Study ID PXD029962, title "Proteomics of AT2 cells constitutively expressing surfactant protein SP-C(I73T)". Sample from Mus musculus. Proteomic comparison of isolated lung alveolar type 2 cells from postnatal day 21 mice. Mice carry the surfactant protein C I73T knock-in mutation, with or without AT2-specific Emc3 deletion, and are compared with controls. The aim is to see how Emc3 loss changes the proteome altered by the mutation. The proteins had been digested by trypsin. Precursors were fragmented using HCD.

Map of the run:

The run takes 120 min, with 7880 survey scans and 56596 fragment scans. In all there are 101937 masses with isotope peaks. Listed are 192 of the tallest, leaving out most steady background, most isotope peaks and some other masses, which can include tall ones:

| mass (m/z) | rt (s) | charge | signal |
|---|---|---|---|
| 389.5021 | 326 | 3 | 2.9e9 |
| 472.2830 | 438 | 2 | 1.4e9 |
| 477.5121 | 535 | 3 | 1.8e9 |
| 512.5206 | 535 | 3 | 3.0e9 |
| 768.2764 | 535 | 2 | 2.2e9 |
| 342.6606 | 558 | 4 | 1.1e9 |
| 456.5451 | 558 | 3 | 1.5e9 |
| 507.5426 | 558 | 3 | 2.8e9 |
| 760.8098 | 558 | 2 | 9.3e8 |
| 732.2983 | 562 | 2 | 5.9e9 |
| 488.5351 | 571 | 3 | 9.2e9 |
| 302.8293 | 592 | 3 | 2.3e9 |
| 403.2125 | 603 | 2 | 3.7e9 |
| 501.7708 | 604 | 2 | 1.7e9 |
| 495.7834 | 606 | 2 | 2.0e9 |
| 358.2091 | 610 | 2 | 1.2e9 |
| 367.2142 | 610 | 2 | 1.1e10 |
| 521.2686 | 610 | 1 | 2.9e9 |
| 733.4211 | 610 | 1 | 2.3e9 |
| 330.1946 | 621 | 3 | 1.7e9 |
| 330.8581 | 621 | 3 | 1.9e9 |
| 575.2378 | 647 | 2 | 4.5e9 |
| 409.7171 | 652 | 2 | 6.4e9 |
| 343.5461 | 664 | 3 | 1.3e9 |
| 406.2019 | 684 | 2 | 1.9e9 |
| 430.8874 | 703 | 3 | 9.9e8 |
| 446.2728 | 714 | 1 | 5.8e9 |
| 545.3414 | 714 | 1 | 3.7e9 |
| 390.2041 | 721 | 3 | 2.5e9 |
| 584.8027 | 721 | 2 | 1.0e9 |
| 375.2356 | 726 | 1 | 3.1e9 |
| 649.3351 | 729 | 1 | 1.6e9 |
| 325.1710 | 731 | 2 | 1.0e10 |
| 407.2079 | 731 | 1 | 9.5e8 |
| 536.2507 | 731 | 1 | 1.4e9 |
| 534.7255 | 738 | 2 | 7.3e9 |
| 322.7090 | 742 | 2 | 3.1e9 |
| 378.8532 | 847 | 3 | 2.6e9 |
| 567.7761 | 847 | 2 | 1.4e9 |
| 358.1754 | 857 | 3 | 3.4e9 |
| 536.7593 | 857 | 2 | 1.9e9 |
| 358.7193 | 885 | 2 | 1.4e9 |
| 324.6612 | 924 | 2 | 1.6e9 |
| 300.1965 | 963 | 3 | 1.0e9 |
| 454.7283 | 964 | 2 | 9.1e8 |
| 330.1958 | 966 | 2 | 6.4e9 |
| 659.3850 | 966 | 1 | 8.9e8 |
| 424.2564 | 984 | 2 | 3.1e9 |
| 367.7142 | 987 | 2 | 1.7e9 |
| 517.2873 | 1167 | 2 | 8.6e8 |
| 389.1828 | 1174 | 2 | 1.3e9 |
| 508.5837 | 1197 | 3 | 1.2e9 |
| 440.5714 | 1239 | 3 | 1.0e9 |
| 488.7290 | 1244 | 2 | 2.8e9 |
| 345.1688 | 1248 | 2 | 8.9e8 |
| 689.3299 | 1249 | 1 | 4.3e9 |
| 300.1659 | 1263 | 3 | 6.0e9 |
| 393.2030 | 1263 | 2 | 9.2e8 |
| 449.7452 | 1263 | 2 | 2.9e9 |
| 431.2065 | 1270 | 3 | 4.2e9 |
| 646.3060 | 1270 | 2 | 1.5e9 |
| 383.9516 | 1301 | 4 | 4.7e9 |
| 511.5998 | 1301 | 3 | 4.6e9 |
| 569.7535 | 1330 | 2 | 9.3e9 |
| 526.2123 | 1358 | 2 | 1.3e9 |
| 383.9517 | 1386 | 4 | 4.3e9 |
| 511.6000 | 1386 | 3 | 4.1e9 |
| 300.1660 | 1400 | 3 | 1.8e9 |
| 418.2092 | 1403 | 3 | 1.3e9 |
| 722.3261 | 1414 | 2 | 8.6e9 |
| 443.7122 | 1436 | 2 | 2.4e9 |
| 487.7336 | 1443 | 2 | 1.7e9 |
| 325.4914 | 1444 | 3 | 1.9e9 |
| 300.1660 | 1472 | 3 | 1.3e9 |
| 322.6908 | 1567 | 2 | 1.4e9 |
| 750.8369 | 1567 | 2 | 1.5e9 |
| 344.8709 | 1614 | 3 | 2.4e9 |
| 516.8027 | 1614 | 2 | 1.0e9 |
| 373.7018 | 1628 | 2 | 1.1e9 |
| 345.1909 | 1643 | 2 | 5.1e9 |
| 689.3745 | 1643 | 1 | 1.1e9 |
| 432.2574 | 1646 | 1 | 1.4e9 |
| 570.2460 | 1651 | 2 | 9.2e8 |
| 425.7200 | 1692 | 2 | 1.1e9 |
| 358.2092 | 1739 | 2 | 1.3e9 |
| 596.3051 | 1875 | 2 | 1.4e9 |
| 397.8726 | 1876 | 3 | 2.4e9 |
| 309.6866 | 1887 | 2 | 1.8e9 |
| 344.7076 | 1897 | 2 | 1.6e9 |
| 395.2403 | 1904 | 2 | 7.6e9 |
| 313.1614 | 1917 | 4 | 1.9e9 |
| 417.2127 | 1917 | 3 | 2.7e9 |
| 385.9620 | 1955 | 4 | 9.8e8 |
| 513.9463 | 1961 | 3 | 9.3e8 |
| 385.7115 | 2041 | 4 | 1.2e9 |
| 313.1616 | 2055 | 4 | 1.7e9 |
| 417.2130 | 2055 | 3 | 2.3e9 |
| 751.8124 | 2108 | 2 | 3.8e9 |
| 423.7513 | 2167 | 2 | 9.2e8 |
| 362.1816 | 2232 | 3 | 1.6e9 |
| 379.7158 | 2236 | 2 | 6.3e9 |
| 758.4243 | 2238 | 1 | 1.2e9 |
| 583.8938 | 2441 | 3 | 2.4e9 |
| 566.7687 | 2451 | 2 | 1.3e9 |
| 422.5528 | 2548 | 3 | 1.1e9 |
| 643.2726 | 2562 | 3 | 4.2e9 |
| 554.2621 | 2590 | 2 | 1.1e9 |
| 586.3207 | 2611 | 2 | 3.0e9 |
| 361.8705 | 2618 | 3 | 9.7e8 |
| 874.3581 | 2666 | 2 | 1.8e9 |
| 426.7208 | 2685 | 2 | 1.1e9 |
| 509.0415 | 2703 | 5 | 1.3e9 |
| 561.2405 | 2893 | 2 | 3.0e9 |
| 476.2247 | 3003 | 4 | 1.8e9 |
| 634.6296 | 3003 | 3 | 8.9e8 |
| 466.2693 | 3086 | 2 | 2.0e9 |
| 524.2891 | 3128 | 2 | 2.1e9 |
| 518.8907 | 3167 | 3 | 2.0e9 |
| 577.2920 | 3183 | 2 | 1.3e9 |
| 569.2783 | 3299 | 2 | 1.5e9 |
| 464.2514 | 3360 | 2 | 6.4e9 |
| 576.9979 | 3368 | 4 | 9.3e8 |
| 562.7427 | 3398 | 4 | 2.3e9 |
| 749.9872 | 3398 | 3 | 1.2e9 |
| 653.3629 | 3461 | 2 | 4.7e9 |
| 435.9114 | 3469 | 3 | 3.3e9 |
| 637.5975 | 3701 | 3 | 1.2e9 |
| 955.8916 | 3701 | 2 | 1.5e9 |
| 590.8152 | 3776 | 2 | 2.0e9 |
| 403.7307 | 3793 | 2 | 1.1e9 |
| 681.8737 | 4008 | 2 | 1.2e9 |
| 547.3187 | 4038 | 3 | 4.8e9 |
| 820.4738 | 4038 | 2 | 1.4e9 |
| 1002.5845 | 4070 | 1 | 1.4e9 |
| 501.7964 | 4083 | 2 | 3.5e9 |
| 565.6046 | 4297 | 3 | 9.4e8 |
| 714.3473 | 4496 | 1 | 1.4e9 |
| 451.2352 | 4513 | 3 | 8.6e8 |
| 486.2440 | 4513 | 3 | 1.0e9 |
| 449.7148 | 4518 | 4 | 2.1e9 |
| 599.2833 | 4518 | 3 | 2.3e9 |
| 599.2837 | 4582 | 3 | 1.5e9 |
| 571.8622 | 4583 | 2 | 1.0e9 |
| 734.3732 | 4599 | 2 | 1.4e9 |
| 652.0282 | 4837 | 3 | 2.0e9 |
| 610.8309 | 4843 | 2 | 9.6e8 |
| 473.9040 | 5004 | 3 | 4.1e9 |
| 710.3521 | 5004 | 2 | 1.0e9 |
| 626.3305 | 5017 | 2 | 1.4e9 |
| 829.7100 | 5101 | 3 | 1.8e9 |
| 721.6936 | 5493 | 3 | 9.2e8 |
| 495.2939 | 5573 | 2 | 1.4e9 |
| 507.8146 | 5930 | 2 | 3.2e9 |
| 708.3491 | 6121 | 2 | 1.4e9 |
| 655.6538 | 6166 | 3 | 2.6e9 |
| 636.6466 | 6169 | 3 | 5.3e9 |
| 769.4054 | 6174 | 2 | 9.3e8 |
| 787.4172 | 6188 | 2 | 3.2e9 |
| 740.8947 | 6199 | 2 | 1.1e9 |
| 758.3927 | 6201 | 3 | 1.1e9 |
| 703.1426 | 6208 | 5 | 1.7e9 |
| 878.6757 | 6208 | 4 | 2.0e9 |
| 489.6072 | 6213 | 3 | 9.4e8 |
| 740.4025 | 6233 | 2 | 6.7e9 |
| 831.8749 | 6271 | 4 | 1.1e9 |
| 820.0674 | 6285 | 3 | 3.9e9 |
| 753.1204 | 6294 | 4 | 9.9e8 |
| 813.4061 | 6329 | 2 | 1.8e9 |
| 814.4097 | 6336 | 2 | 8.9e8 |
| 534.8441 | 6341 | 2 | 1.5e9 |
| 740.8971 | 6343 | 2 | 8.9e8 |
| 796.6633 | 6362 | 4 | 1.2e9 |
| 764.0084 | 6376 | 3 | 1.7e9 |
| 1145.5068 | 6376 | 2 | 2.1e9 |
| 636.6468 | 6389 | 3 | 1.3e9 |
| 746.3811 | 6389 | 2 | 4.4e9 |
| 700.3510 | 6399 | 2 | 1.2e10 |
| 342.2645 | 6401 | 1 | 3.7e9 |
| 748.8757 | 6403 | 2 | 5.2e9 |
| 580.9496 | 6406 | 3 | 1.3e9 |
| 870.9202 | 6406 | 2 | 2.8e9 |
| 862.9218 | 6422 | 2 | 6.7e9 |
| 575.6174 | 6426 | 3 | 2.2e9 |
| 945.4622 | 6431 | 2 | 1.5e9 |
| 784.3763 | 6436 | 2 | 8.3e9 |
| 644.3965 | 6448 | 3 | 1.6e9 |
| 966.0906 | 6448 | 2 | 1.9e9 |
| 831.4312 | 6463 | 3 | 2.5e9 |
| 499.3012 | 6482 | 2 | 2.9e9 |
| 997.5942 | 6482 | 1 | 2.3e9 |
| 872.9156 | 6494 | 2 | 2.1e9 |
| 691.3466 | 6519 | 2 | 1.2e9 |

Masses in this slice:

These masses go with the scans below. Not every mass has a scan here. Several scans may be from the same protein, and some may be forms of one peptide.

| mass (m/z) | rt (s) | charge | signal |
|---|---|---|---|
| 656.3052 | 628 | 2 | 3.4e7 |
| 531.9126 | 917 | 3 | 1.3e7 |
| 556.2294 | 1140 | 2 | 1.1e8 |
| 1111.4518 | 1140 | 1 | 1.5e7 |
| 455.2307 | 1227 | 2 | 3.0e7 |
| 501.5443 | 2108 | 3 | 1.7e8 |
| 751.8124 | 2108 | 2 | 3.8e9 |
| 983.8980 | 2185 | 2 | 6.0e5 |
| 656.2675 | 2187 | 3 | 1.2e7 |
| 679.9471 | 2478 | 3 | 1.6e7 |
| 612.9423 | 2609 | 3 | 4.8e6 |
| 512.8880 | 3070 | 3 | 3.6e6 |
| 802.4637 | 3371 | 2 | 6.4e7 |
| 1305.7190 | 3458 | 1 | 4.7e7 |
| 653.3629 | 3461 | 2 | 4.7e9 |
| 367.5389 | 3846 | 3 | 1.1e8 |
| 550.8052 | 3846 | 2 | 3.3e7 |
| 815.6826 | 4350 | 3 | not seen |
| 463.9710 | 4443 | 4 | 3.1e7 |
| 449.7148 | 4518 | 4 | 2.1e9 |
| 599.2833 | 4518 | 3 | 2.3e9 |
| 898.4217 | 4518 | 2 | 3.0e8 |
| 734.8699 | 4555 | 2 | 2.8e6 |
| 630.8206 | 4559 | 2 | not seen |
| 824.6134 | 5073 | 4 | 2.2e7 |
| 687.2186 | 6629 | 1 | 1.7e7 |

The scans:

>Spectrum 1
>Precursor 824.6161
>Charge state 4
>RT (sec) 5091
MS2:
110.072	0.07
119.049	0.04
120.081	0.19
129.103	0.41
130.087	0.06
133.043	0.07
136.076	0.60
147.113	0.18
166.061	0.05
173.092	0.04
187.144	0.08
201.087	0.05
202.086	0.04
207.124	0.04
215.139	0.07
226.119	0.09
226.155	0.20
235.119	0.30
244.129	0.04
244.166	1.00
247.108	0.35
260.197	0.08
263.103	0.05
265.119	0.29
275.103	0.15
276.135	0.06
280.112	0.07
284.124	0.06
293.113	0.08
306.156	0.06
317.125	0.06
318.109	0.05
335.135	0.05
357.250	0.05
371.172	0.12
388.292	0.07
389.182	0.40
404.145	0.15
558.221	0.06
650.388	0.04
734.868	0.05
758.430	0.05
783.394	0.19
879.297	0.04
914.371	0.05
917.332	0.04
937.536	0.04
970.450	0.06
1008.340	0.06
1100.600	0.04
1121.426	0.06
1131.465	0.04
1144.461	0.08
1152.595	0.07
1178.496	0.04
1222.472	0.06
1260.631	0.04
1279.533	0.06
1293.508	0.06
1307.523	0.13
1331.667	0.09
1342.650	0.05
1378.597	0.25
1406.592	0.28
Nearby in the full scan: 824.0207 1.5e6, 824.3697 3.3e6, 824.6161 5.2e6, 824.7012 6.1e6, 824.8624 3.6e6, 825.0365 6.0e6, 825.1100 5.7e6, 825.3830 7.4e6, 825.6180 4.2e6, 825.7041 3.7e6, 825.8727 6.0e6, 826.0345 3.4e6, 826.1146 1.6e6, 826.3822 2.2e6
Proposed peptides: no confident match

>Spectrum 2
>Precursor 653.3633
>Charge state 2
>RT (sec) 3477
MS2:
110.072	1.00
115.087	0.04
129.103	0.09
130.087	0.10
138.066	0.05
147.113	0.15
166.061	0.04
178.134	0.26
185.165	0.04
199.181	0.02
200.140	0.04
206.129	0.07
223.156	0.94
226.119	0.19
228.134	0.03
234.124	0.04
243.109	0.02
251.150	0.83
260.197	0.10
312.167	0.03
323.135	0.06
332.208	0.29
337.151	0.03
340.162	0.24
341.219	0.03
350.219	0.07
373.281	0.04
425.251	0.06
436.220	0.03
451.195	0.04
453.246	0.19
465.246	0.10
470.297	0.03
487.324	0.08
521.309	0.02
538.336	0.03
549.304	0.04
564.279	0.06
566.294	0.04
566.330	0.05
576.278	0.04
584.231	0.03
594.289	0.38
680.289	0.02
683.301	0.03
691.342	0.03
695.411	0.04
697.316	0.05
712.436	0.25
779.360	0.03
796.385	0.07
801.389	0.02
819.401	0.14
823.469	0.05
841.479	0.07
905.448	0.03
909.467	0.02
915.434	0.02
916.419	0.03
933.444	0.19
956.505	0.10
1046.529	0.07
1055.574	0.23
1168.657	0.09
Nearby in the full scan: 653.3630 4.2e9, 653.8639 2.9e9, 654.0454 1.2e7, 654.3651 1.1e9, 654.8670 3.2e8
Proposed peptides:
1. HLVDEPQNLIK (prob. 99%)
Source protein: Albumin (ALB, P02769, Bos taurus), a common contaminant
Fragment ions:
110.072,immonium H
129.103,y1-H2O
130.087,y1-NH3
147.113,y1
200.140,internal NL-CO
223.156,a2
226.119,internal PQ
228.134,internal NL
243.109,internal QN
251.150,b2
260.197,y2
332.208,b3-H2O
340.162,internal PQN
341.219,internal NLI
350.219,b3
373.281,y3
453.246,internal PQNL
465.246,b4
470.297,y4-NH3
487.324,y4
566.294,a5
566.330,internal PQNLI
576.278,b5-H2O
594.289,b5
691.342,b6
695.411,y6-NH3
712.436,y6
801.389,b7-H2O
819.401,b7
823.469,y7-H2O
841.479,y7
905.448,a8
915.434,b8-H2O
916.419,b8-NH3
933.444,b8
956.505,y8
1046.529,b9
1055.574,y9
1168.657,y10

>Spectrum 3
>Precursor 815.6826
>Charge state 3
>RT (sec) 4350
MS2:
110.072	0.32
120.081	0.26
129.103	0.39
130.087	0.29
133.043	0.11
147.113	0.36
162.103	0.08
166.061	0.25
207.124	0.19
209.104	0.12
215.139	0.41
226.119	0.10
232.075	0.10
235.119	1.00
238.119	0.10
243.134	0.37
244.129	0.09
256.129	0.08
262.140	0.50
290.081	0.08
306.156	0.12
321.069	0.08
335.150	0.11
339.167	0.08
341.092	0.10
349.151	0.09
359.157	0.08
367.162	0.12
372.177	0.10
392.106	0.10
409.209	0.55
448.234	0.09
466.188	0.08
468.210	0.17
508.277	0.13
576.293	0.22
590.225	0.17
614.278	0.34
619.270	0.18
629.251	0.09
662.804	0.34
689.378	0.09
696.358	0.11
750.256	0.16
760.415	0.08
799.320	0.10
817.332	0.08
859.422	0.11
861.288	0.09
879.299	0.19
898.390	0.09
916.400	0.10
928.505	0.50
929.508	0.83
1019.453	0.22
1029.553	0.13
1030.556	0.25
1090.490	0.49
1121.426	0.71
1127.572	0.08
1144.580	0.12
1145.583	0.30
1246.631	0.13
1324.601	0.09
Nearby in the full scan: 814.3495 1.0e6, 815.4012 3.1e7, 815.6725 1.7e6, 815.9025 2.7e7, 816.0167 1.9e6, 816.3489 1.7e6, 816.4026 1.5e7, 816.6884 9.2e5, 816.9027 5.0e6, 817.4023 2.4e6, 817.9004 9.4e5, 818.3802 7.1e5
Proposed peptides:
1. LEEC[Carbamidomethyl]C[Carbamidomethyl]AKDDPHAC[Carbamidomethyl]YSTVFDK (prob. 99%)
Source protein: Albumin (ALB, P02769, Bos taurus), a common contaminant
Fragment ions:
110.072,immonium H
120.081,immonium F
129.103,y1-H2O
130.087,y1-NH3
133.043,immonium C(cam)
147.113,y1
207.124,internal PH-CO
209.104,internal HA
215.139,a2
232.075,internal C[Carbamidomethyl]A
235.119,internal PH
243.134,b2
244.129,y2-H2O
262.140,y2
290.081,internal EC[Carbamidomethyl]
306.156,internal PHA
321.069,internal C[Carbamidomethyl]C[Carbamidomethyl]
359.157,internal KDD
372.177,b3
392.106,internal C[Carbamidomethyl]C[Carbamidomethyl]A
409.209,y3
466.188,internal PHAC[Carbamidomethyl]
508.277,y4
614.278,y10(2+)
629.251,internal PHAC[Carbamidomethyl]Y
662.804,y11(2+)
696.358,y6
859.422,y7
1019.453,y8
1090.490,y9
1121.426,b9
1324.601,y11

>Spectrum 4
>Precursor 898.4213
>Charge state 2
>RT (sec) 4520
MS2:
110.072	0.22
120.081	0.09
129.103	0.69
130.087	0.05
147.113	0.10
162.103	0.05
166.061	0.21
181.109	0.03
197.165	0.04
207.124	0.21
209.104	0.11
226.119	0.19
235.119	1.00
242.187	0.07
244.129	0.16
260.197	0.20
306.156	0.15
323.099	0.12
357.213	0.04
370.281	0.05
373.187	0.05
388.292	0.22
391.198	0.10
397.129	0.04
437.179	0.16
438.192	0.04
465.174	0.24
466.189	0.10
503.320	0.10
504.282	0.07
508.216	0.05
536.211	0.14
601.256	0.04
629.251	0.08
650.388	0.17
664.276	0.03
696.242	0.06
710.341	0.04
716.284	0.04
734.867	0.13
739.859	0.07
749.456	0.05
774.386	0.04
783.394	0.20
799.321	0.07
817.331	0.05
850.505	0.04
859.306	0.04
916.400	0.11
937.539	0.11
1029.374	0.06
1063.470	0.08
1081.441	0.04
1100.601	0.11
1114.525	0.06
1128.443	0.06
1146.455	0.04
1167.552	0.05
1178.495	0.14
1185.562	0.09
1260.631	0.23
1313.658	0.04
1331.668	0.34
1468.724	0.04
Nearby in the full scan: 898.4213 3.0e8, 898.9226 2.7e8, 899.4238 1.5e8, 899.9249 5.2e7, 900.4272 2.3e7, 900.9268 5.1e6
Proposed peptides:
1. DDPHAC[Carbamidomethyl]YSTVFDKLK (prob. 99%)
Source protein: Albumin (ALB, P02769, Bos taurus), a common contaminant
Fragment ions:
110.072,immonium H
120.081,immonium F
129.103,y1-H2O
130.087,y1-NH3
147.113,y1
242.187,y2-H2O
260.197,y2
306.156,internal PHA
357.213,internal DKL
370.281,y3-H2O
388.292,y3
391.198,internal FDK
437.179,a4
465.174,b4
466.189,internal PHAC[Carbamidomethyl]
503.320,y4
504.282,internal FDKL
508.216,a5
536.211,b5
629.251,internal PHAC[Carbamidomethyl]Y
650.388,y5
696.242,b6
716.284,internal PHAC[Carbamidomethyl]YS
734.867,y12(2+)
749.456,y6
774.386,y13-H2O(2+)
783.394,y13(2+)
850.505,y7
859.306,b7
937.539,y8
1029.374,b9-H2O
1100.601,y9
1128.443,b10-H2O
1146.455,b10
1260.631,y10
1313.658,y11-H2O
1331.668,y11
1468.724,y12

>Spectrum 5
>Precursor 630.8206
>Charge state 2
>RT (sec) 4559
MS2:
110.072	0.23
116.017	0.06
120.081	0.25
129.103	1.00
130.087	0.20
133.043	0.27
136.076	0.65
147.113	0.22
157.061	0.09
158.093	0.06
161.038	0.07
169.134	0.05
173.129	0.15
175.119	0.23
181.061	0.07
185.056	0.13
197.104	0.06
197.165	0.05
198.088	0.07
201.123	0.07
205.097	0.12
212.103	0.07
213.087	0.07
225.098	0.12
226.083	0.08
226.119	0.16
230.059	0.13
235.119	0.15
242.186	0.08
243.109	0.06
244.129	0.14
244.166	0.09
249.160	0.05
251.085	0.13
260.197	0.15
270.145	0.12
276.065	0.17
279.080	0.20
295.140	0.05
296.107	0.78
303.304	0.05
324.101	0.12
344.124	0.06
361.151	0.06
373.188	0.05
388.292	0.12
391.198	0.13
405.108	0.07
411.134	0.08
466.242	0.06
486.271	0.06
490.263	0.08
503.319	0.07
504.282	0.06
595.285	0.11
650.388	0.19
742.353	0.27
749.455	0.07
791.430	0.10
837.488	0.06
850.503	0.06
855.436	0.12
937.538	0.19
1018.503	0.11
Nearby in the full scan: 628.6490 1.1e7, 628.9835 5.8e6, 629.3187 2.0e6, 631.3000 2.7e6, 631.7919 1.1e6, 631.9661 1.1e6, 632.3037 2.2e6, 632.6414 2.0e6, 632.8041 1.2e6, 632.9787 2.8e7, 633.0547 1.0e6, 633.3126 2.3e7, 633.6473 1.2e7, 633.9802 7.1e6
Relative to scan 4, the neutral mass is about 535.20 Da lighter. The peaks in common include scan 4's y1, y2, y3, y4, y5, y6, y7 and y8. Moved by the same mass: scan 4's b7 to 324.101 (b2 here).
Proposed peptides:
1. C[Carbamidomethyl]YSTVFDKLK (prob. 99%)
Source protein: Albumin (ALB, P02769, Bos taurus), a common contaminant
Fragment ions:
120.081,immonium F
129.103,y1-H2O
130.087,y1-NH3
133.043,a1
136.076,immonium Y
147.113,y1
242.186,y2-H2O
260.197,y2
296.107,a2
324.101,b2
388.292,y3
391.198,internal FDK
411.134,b3
490.263,internal VFDK
503.319,y4
504.282,internal FDKL
650.388,y5
749.455,y6
850.503,y7
937.538,y8

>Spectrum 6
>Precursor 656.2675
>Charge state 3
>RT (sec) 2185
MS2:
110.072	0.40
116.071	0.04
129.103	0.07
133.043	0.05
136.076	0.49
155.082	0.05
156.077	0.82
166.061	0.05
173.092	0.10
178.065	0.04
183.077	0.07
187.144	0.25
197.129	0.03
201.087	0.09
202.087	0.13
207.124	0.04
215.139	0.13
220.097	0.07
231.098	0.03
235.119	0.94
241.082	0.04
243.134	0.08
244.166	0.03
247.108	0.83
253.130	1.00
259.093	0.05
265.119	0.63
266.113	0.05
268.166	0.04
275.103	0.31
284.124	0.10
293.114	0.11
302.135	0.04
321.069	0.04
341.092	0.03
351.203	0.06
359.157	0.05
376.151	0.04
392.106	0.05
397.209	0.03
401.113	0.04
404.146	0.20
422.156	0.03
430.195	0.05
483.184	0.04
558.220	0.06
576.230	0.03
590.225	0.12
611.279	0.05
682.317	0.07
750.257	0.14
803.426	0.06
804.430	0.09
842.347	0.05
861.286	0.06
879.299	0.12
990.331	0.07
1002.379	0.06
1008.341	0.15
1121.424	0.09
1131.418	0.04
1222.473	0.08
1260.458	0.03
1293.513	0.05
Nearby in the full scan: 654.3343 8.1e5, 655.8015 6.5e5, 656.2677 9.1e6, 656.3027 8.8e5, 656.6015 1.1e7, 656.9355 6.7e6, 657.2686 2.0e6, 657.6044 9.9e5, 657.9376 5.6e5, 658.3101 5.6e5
Proposed peptides:
1. EYEATLEEC[Carbamidomethyl]C[Carbamidomethyl]AKDDPH (prob. 99%)
Source protein: Albumin (ALB, P02769, Bos taurus), a common contaminant
Fragment ions:
110.072,immonium H
133.043,immonium C(cam)
136.076,immonium Y
155.082,internal AT-H2O
156.077,y1
173.092,internal AT
183.077,internal EA-H2O
187.144,internal TL-CO
197.129,internal TL-H2O
201.087,internal EA
215.139,internal TL
231.098,internal EE-CO
235.119,y2-H2O
241.082,internal EE-H2O
243.134,internal LE
253.130,y2
259.093,internal EE
265.119,a2
275.103,b2-H2O
284.124,internal EAT-H2O
293.114,b2
302.135,internal EAT
321.069,internal C[Carbamidomethyl]C[Carbamidomethyl]
359.157,internal KDD
392.106,internal C[Carbamidomethyl]C[Carbamidomethyl]A
404.146,b3-H2O
422.156,b3
430.195,internal AKDD
483.184,y4
576.230,b5-H2O
611.279,y5
682.317,y6
842.347,y7
1002.379,y8
1131.418,y9
1260.458,y10

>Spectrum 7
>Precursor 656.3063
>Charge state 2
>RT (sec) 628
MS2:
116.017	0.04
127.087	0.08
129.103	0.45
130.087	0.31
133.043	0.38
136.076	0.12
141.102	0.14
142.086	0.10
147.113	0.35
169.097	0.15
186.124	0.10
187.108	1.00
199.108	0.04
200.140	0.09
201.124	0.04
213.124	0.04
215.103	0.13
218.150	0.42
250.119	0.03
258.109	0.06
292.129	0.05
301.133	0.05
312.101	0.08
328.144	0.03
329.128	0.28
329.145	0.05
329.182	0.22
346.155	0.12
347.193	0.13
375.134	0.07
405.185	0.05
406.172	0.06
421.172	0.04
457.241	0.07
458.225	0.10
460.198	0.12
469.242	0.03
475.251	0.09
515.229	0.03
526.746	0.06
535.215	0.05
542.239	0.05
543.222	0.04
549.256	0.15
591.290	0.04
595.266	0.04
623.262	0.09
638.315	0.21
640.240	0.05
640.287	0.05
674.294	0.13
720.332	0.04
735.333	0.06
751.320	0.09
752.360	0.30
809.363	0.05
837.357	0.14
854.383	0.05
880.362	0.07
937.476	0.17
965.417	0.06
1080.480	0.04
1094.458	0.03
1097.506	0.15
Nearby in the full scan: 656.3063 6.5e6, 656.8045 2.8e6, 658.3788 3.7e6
Proposed peptides:
1. DVC[Carbamidomethyl]K[Carbamidomethyl]NYQEAK (prob. 75%)
Source protein: Albumin (ALB, P02769, Bos taurus), a common contaminant, if the peptide is right
Fragment ions:
129.103,y1-H2O
130.087,y1-NH3
133.043,immonium C(cam)
136.076,immonium Y
147.113,y1
187.108,a2
200.140,y2-H2O
201.124,y2-NH3
215.103,b2
218.150,y2
258.109,internal QE
292.129,internal YQ
329.145,internal QEA
329.182,y3-H2O
346.155,internal C[Carbamidomethyl]K[Carbamidomethyl]
347.193,y3
375.134,b3
406.172,internal NYQ
421.172,internal YQE
457.241,y4-H2O
458.225,y4-NH3
460.198,internal C[Carbamidomethyl]K[Carbamidomethyl]N
469.242,y7(2+)
475.251,y4
535.215,internal NYQE
542.239,b4-H2O
543.222,b4-NH3
549.256,y8(2+)
591.290,internal K[Carbamidomethyl]NYQ
623.262,internal C[Carbamidomethyl]K[Carbamidomethyl]NY
638.315,y5
674.294,b5
735.333,y6-NH3
752.360,y6
809.363,a6
837.357,b6
937.476,y7
965.417,b7
1080.480,y8-NH3
1094.458,b8
1097.506,y8

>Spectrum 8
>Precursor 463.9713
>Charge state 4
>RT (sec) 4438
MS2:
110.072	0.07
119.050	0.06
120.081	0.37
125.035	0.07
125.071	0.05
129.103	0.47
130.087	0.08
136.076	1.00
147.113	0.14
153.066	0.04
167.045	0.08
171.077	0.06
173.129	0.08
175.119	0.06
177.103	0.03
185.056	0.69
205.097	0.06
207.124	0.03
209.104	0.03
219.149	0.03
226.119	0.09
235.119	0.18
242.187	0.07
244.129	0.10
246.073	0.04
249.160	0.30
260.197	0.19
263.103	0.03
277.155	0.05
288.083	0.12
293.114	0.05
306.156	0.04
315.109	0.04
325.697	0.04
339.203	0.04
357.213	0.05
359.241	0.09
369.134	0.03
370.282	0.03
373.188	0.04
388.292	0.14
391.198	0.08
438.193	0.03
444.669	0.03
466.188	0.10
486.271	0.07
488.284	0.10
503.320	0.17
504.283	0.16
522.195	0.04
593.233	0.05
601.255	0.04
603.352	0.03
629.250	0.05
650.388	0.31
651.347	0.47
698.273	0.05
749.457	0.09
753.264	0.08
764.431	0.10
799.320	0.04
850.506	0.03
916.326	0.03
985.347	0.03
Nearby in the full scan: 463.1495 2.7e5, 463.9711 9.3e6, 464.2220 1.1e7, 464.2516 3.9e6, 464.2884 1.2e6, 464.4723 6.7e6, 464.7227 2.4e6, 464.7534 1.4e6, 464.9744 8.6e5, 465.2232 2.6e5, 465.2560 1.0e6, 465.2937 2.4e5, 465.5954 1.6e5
Relative to scan 4, this peptide measures about 57.03 Da heavier. The peaks in common include that scan's y1, y2, y3, y4, y5, y6 and y7. Shifted by that mass: scan 4's b4 to 522.195, b5 to 593.233, b6 to 753.264, b7 to 916.326.
Proposed peptides:
1. [Carbamidomethyl]-DDPHAC[Carbamidomethyl]YSTVFDKLK (prob. 60%)
2. DDPH[Carbamidomethyl]AC[Carbamidomethyl]YSTVFDKLK (prob. 5%)
Source protein: Albumin (ALB, P02769, Bos taurus), a common contaminant, if the peptide is right
Fragment ions for the leading candidate:
110.072,immonium H
120.081,immonium F
129.103,y1-H2O
130.087,y1-NH3
136.076,immonium Y
147.113,y1
242.187,y2-H2O
260.197,y2
288.083,b2
306.156,internal PHA
325.697,y5(2+)
357.213,internal DKL
369.134,internal HAC[Carbamidomethyl]
370.282,y3-H2O
388.292,y3
391.198,internal FDK
466.188,internal PHAC[Carbamidomethyl]
503.320,y4
504.283,internal FDKL
522.195,b4
593.233,b5
629.250,internal PHAC[Carbamidomethyl]Y
650.388,y5
749.457,y6
753.264,b6
850.506,y7
916.326,b7
985.347,b8-H2O

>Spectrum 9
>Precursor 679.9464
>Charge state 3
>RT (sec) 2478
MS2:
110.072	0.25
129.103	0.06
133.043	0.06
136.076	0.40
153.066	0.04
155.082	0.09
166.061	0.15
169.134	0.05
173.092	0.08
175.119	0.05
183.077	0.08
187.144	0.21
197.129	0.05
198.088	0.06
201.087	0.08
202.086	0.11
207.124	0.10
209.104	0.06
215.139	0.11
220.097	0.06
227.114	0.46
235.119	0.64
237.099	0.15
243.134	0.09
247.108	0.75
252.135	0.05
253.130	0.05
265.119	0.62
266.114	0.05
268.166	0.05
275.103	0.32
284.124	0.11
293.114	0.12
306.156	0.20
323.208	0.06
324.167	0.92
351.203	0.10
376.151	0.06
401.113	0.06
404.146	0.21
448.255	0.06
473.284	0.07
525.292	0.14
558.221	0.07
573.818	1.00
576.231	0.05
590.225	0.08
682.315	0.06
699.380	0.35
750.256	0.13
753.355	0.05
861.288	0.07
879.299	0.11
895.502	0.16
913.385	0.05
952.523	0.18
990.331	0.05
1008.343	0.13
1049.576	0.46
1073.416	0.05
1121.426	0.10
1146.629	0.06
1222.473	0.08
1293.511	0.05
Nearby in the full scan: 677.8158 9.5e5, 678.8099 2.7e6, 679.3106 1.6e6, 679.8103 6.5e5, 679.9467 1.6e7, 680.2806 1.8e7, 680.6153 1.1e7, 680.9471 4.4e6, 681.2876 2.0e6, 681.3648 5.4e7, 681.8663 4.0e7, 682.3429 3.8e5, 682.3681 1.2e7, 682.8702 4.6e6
Relative to scan 6, the neutral mass is about 71.04 Da heavier. Recurring here: scan 6's b2. Moved by the same mass: scan 6's y1 to 227.114 (y2 here), y2 to 324.167 (y3 here), y5 to 682.315 (y6 here), y6 to 753.355 (y7 here), y7 to 913.385 (y8 here).
Proposed peptides:
1. EYEATLEEC[Carbamidomethyl]C[Carbamidomethyl]AKDDPHA (prob. 99%)
Source protein: Albumin (ALB, P02769, Bos taurus), a common contaminant
Fragment ions:
110.072,immonium H
133.043,immonium C(cam)
136.076,immonium Y
209.104,y2-H2O
227.114,y2
265.119,a2
275.103,b2-H2O
293.114,b2
306.156,y3-H2O
324.167,y3
404.146,b3-H2O
576.231,b5-H2O
682.315,y6
753.355,y7
913.385,y8
1073.416,y9

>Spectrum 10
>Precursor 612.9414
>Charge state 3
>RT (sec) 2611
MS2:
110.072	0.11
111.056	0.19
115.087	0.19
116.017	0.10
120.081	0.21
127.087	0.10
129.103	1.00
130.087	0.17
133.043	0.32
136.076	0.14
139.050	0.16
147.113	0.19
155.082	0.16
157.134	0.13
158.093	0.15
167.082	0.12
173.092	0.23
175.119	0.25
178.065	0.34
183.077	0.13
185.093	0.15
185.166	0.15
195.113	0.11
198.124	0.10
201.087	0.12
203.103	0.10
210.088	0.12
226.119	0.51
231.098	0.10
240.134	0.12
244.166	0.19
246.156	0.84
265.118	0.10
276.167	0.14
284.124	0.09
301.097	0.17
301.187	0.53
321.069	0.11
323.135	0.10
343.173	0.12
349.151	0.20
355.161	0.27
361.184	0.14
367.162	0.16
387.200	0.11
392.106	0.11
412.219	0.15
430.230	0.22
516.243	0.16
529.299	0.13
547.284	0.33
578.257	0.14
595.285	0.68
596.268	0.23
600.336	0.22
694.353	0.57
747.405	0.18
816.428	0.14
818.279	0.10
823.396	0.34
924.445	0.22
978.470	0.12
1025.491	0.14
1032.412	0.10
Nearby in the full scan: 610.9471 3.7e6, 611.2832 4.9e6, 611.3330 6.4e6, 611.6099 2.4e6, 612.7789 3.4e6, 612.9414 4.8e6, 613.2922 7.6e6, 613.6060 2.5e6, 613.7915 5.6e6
Proposed peptides:
1. LAKEYEATLEEC[Carbamidomethyl]C[Carbamidomethyl]AK and a sodium ion in place of a proton (+21.982 Da), position not fixed by the fragments (prob. 40%)
Source protein: Albumin (ALB, P02769, Bos taurus), a common contaminant, if the peptide is right
Fragment ions:
129.103,y1-H2O
130.087,y1-NH3
133.043,immonium C(cam)
136.076,immonium Y
147.113,y1
157.134,a2
818.279,y6
1032.412,y8

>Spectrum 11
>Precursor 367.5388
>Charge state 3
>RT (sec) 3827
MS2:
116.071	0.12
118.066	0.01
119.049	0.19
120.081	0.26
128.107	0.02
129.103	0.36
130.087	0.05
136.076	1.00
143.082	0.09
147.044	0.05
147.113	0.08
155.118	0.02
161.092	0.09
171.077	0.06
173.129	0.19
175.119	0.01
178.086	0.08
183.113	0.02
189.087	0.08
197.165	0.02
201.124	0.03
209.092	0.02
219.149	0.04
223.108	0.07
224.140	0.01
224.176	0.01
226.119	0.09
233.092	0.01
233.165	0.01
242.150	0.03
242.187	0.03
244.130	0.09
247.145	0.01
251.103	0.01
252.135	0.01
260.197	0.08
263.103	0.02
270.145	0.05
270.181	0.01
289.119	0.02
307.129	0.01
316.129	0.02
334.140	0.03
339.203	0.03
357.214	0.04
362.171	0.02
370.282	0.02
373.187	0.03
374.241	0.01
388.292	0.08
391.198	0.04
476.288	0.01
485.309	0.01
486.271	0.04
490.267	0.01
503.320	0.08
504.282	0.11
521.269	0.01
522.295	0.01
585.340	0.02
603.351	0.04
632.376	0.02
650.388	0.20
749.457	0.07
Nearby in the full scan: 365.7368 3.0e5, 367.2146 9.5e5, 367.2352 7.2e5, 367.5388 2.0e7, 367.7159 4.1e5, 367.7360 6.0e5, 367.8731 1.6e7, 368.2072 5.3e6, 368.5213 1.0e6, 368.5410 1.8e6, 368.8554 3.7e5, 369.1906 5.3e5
Compared with scan 5, the neutral mass is about 160.03 Da lighter. Shared peaks include that scan's y1, y2, y3, y4, y5 and y6. Moved by the same mass: scan 5's b3 to 251.103 (b2 here).
Proposed peptides:
1. YSTVFDKLK (prob. 99%)
Source protein: Albumin (ALB, P02769, Bos taurus), a common contaminant
Fragment ions:
120.081,immonium F
129.103,y1-H2O
130.087,y1-NH3
136.076,immonium Y
147.113,y1
161.092,internal ST-CO
171.077,internal ST-H2O
173.129,internal TV-CO
183.113,internal TV-H2O
189.087,internal ST
201.124,internal TV
219.149,internal VF-CO
223.108,a2
233.092,b2-H2O
242.187,y2-H2O
244.130,internal DK
247.145,internal VF
251.103,b2
260.197,y2
263.103,internal FD
334.140,b3-H2O
357.214,internal DKL
362.171,internal VFD
370.282,y3-H2O
388.292,y3
391.198,internal FDK
485.309,y4-H2O
490.267,internal VFDK
503.320,y4
504.282,internal FDKL
632.376,y5-H2O
650.388,y5
749.457,y6

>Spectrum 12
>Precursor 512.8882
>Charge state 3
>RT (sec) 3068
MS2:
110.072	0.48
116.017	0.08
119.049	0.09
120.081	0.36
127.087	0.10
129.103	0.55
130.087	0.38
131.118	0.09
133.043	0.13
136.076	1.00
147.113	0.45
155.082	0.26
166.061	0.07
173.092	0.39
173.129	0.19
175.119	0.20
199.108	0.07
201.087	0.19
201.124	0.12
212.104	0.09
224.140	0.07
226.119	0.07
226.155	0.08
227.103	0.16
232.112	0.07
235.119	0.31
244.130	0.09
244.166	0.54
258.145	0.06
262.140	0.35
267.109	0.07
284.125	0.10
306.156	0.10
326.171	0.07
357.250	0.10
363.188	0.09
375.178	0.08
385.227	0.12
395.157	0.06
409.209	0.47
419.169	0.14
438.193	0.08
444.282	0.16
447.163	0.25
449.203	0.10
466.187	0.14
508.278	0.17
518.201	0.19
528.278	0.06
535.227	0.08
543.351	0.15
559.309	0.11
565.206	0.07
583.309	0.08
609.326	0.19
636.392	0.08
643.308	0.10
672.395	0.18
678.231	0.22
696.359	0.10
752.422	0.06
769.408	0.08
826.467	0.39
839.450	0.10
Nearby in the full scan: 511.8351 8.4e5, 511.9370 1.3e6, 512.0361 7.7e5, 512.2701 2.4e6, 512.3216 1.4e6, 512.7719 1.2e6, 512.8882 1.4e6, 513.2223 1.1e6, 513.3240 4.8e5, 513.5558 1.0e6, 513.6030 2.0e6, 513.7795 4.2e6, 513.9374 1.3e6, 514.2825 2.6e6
Proposed peptides:
1. D[Dehydrated]DPHAC[Carbamidomethyl]YSTVFDK (prob. 45%)
2. DD[Dehydrated]PHAC[Carbamidomethyl]YSTVFDK (prob. 45%)
Source protein: Albumin (ALB, P02769, Bos taurus), a common contaminant
Fragment ions for the leading candidate:
110.072,immonium H
120.081,immonium F
129.103,y1-H2O
130.087,y1-NH3
133.043,immonium C(cam)
136.076,immonium Y
147.113,y1
173.129,internal TV-CO
201.124,internal TV
235.119,internal PH
244.130,y2-H2O
262.140,y2
306.156,internal PHA
409.209,y3
419.169,a4
447.163,b4
466.187,internal PHAC[Carbamidomethyl]
508.278,y4
518.201,b5
609.326,y5
678.231,b6
696.359,y6

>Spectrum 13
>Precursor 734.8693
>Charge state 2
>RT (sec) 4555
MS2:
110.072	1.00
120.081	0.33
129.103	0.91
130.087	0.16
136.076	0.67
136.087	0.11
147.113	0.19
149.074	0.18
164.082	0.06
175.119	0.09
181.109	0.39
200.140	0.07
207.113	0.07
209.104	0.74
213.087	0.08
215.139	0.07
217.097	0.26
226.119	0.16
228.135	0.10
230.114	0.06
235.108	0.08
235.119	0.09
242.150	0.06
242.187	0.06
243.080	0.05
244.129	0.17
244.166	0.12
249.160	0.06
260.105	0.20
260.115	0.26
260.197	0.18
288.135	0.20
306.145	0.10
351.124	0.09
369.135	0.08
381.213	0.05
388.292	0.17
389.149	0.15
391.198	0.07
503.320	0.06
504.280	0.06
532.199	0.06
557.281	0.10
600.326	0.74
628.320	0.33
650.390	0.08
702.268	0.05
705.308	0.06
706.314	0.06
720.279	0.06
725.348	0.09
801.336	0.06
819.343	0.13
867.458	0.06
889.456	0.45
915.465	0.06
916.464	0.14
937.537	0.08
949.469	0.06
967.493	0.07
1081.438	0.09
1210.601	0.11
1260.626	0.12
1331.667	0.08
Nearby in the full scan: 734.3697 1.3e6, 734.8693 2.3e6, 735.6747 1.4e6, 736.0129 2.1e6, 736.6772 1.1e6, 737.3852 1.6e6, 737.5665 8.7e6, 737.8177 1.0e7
Compared with scan 5, this peptide measures about 208.10 Da heavier. Recurring here: that scan's y1, y2, y3, y4, y5 and y8. Moved by the same mass: scan 5's b2 to 532.199 (b4 here).
Proposed peptides:
1. HAC[Carbamidomethyl]YSTVFDKLK (prob. 99%)
Source protein: Albumin (ALB, P02769, Bos taurus), a common contaminant
Fragment ions:
110.072,immonium H
120.081,immonium F
129.103,y1-H2O
130.087,y1-NH3
136.076,immonium Y
147.113,y1
181.109,a2
209.104,b2
242.187,y2-H2O
244.129,internal DK
260.197,y2
351.124,b3-H2O
369.135,b3
388.292,y3
391.198,internal FDK
503.320,y4
504.280,internal FDKL
532.199,b4
650.390,y5
702.268,b6-H2O
720.279,b6
801.336,b7-H2O
819.343,b7
937.537,y8
1081.438,b9
1260.626,y10
1331.667,y11

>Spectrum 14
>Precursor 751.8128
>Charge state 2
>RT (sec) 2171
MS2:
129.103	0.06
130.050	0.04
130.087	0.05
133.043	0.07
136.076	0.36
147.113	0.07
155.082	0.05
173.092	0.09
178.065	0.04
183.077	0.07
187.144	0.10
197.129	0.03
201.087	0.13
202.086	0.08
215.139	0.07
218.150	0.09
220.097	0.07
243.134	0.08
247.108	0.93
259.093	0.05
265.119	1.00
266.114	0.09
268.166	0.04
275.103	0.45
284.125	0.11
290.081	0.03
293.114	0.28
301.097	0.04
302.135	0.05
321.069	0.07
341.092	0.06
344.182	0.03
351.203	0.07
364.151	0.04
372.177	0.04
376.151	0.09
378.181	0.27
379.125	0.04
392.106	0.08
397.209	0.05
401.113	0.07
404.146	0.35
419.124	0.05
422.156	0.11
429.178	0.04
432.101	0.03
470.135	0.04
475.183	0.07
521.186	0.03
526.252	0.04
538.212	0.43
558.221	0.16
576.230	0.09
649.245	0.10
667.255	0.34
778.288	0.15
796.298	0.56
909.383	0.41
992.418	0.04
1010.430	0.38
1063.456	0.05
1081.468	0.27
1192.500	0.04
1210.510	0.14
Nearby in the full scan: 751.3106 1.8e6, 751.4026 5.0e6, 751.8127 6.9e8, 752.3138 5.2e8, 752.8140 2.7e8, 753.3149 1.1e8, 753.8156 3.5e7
Against scan 6, this peptide measures about 464.17 Da lighter. The peaks in common include that scan's b2 and b3. Shifted by that mass: scan 6's y5 to 147.113 (y1 here), y6 to 218.150 (y2 here), y7 to 378.181 (y3 here), y8 to 538.212 (y4 here), y9 to 667.255 (y5 here).
Proposed peptides:
1. EYEATLEEC[Carbamidomethyl]C[Carbamidomethyl]AK (prob. 99%)
Source protein: Albumin (ALB, P02769, Bos taurus), a common contaminant
Fragment ions:
129.103,y1-H2O
130.087,y1-NH3
133.043,immonium C(cam)
136.076,immonium Y
147.113,y1
155.082,internal AT-H2O
173.092,internal AT
183.077,internal EA-H2O
187.144,internal TL-CO
197.129,internal TL-H2O
201.087,internal EA
215.139,internal TL
218.150,y2
243.134,internal LE
259.093,internal EE
265.119,a2
275.103,b2-H2O
284.125,internal EAT-H2O
290.081,internal EC[Carbamidomethyl]
293.114,b2
302.135,internal EAT
321.069,internal C[Carbamidomethyl]C[Carbamidomethyl]
344.182,internal TLE
364.151,internal YEA
372.177,internal LEE
378.181,y3
392.106,internal C[Carbamidomethyl]C[Carbamidomethyl]A
401.113,internal EEC[Carbamidomethyl]-H2O
404.146,b3-H2O
419.124,internal EEC[Carbamidomethyl]
422.156,b3
475.183,b4-H2O
521.186,y4-NH3
538.212,y4
576.230,b5-H2O
649.245,y5-H2O
667.255,y5
778.288,y6-H2O
796.298,y6
909.383,y7
992.418,y8-H2O
1010.430,y8
1063.456,y9-H2O
1081.468,y9
1192.500,y10-H2O
1210.510,y10

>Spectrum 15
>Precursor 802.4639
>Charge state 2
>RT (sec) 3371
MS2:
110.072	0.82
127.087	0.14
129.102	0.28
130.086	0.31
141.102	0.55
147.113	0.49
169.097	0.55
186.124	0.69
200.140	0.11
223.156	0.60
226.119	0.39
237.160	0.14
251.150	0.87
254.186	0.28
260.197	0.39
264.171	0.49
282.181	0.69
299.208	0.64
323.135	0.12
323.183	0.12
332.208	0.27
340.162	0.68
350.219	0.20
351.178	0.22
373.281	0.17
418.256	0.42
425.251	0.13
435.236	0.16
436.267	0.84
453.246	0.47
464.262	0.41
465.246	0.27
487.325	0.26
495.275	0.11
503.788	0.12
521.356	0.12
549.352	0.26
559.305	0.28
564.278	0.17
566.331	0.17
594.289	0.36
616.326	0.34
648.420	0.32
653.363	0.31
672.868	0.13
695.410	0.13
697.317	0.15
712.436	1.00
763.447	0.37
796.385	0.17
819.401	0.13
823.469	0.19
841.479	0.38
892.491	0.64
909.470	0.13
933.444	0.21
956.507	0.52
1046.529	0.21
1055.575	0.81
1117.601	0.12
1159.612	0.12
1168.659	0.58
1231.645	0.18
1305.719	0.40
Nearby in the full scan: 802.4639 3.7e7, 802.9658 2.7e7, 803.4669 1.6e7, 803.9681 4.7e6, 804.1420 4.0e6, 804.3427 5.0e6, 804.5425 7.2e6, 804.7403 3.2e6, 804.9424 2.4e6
Against scan 2, this peptide measures about 298.20 Da heavier. Recurring here: scan 2's y2, y3, y4, y6, y7, y8, y9 and y10. Moved by the same mass: scan 2's b2 to 549.352 (b4 here), b3 to 648.420 (b5 here), b4 to 763.447 (b6 here), b5 to 892.491 (b7 here), b7 to 1117.601 (b9 here).
Proposed peptides:
1. LK[Carbamidomethyl]HLVDEPQNLIK (prob. 50%)
2. [Carbamidomethyl]-LKHLVDEPQNLIK (prob. 25%)
Source protein: Albumin (ALB, P02769, Bos taurus), a common contaminant, if the peptide is right
Fragment ions for the leading candidate:
110.072,immonium H
129.102,y1-H2O
130.086,y1-NH3
147.113,y1
223.156,internal HL-CO
226.119,internal PQ
251.150,internal HL
260.197,y2
282.181,b2-NH3
299.208,b2
323.183,internal K[Carbamidomethyl]H
340.162,internal PQN
350.219,internal HLV
373.281,y3
418.256,b3-H2O
436.267,b3
453.246,internal PQNL
465.246,internal HLVD
487.325,y4
495.275,b8(2+)
521.356,a4
549.352,b4
559.305,b9(2+)
566.331,internal PQNLI
616.326,b10(2+)
648.420,b5
653.363,y11(2+)
672.868,b11(2+)
695.410,y6-NH3
712.436,y6
763.447,b6
823.469,y7-H2O
841.479,y7
892.491,b7
956.507,y8
1055.575,y9
1117.601,b9
1168.659,y10
1231.645,b10
1305.719,y11

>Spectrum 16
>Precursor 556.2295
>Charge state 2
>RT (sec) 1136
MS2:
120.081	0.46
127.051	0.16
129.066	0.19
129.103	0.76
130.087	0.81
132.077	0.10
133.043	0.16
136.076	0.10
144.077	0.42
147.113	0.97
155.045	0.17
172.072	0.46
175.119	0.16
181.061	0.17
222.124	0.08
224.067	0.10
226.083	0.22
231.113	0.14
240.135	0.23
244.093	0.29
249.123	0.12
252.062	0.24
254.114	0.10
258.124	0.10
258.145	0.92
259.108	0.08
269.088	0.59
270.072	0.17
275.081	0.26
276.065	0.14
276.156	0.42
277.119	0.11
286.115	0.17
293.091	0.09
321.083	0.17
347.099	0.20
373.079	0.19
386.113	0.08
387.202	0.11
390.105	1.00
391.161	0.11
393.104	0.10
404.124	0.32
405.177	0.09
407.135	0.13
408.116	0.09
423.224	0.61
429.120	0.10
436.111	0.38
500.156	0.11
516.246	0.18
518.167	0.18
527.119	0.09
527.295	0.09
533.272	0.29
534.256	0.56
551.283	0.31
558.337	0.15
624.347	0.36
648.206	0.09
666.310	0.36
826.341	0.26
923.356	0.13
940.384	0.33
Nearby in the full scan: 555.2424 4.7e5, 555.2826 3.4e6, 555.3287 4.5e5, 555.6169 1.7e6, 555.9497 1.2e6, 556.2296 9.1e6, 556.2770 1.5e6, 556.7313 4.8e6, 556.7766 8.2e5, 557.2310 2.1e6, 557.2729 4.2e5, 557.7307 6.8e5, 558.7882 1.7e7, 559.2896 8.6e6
Proposed peptides:
1. [Carbamyl]-QNC[Carbamidomethyl]DQFEK (prob. 85%)
Source protein: Albumin (ALB, P02769, Bos taurus), a common contaminant
Fragment ions:
120.081,immonium F
129.103,y1-H2O
130.087,y1-NH3
133.043,immonium C(cam)
144.077,a1
147.113,y1
172.072,b1
244.093,internal DQ
249.123,internal FE-CO
258.145,y2-H2O
259.108,internal FE-H2O
269.088,b2-NH3
275.081,internal NC[Carbamidomethyl]
276.065,internal C[Carbamidomethyl]D
276.156,y2
277.119,internal FE
286.115,b2
390.105,internal NC[Carbamidomethyl]D
391.161,internal DQF
404.124,internal C[Carbamidomethyl]DQ
405.177,internal QFE
423.224,y3
429.120,b3-NH3
518.167,internal NC[Carbamidomethyl]DQ
533.272,y4-H2O
534.256,y4-NH3
551.283,y4
666.310,y5
826.341,y6
923.356,y7-NH3
940.384,y7

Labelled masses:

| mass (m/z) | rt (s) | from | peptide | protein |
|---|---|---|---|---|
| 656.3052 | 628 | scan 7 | DVC[Carbamidomethyl]K[Carbamidomethyl]NYQEAK (uncertain) | ALB of Bos taurus, a contaminant, if the peptide is right |
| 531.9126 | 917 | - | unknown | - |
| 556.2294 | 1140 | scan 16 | [Carbamyl]-QNC[Carbamidomethyl]DQFEK | ALB of Bos taurus, a contaminant |
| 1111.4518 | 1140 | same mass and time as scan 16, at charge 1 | [Carbamyl]-QNC[Carbamidomethyl]DQFEK | ALB of Bos taurus, a contaminant |
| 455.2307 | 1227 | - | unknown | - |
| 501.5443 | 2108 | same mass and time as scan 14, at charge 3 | EYEATLEEC[Carbamidomethyl]C[Carbamidomethyl]AK | ALB of Bos taurus, a contaminant |
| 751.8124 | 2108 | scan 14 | EYEATLEEC[Carbamidomethyl]C[Carbamidomethyl]AK | ALB of Bos taurus, a contaminant |
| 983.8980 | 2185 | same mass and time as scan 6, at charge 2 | EYEATLEEC[Carbamidomethyl]C[Carbamidomethyl]AKDDPH | ALB of Bos taurus, a contaminant |
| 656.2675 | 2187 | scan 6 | EYEATLEEC[Carbamidomethyl]C[Carbamidomethyl]AKDDPH | ALB of Bos taurus, a contaminant |
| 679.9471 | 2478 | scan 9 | EYEATLEEC[Carbamidomethyl]C[Carbamidomethyl]AKDDPHA | ALB of Bos taurus, a contaminant |
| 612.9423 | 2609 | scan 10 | LAKEYEATLEEC[Carbamidomethyl]C[Carbamidomethyl]AK with a sodium ion in place of a proton (+21.982 Da); the site is not settled (only a guess) | ALB of Bos taurus, a contaminant, if the peptide is right |
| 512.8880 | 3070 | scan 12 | D[Dehydrated]DPHAC[Carbamidomethyl]YSTVFDK (site uncertain) | ALB of Bos taurus, a contaminant |
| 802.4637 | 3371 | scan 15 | LK[Carbamidomethyl]HLVDEPQNLIK (uncertain) | ALB of Bos taurus, a contaminant, if the peptide is right |
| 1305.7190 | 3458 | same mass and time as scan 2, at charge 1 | HLVDEPQNLIK | ALB of Bos taurus, a contaminant |
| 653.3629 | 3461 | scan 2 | HLVDEPQNLIK | ALB of Bos taurus, a contaminant |
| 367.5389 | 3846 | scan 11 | YSTVFDKLK | ALB of Bos taurus, a contaminant |
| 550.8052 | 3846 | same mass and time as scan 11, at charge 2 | YSTVFDKLK | ALB of Bos taurus, a contaminant |
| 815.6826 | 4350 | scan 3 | LEEC[Carbamidomethyl]C[Carbamidomethyl]AKDDPHAC[Carbamidomethyl]YSTVFDK | ALB of Bos taurus, a contaminant |
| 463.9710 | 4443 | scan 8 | [Carbamidomethyl]-DDPHAC[Carbamidomethyl]YSTVFDKLK (uncertain) | ALB of Bos taurus, a contaminant, if the peptide is right |
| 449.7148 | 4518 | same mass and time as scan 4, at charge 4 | DDPHAC[Carbamidomethyl]YSTVFDKLK | ALB of Bos taurus, a contaminant |
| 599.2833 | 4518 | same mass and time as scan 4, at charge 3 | DDPHAC[Carbamidomethyl]YSTVFDKLK | ALB of Bos taurus, a contaminant |
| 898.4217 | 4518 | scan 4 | DDPHAC[Carbamidomethyl]YSTVFDKLK | ALB of Bos taurus, a contaminant |
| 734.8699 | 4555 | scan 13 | HAC[Carbamidomethyl]YSTVFDKLK | ALB of Bos taurus, a contaminant |
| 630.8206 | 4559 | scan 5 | C[Carbamidomethyl]YSTVFDKLK | ALB of Bos taurus, a contaminant |
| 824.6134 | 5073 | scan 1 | unknown | - |
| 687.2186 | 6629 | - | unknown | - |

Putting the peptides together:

- Scans 2, 3, 4, 5, 6, 9, 11, 12, 13, 14 and 16: 11 peptides of Albumin (ALB, P02769, Bos taurus), a common contaminant. These scans cover residues 375-420 of its 607 residues. Scans 7, 8, 10 and 15 may belong here too.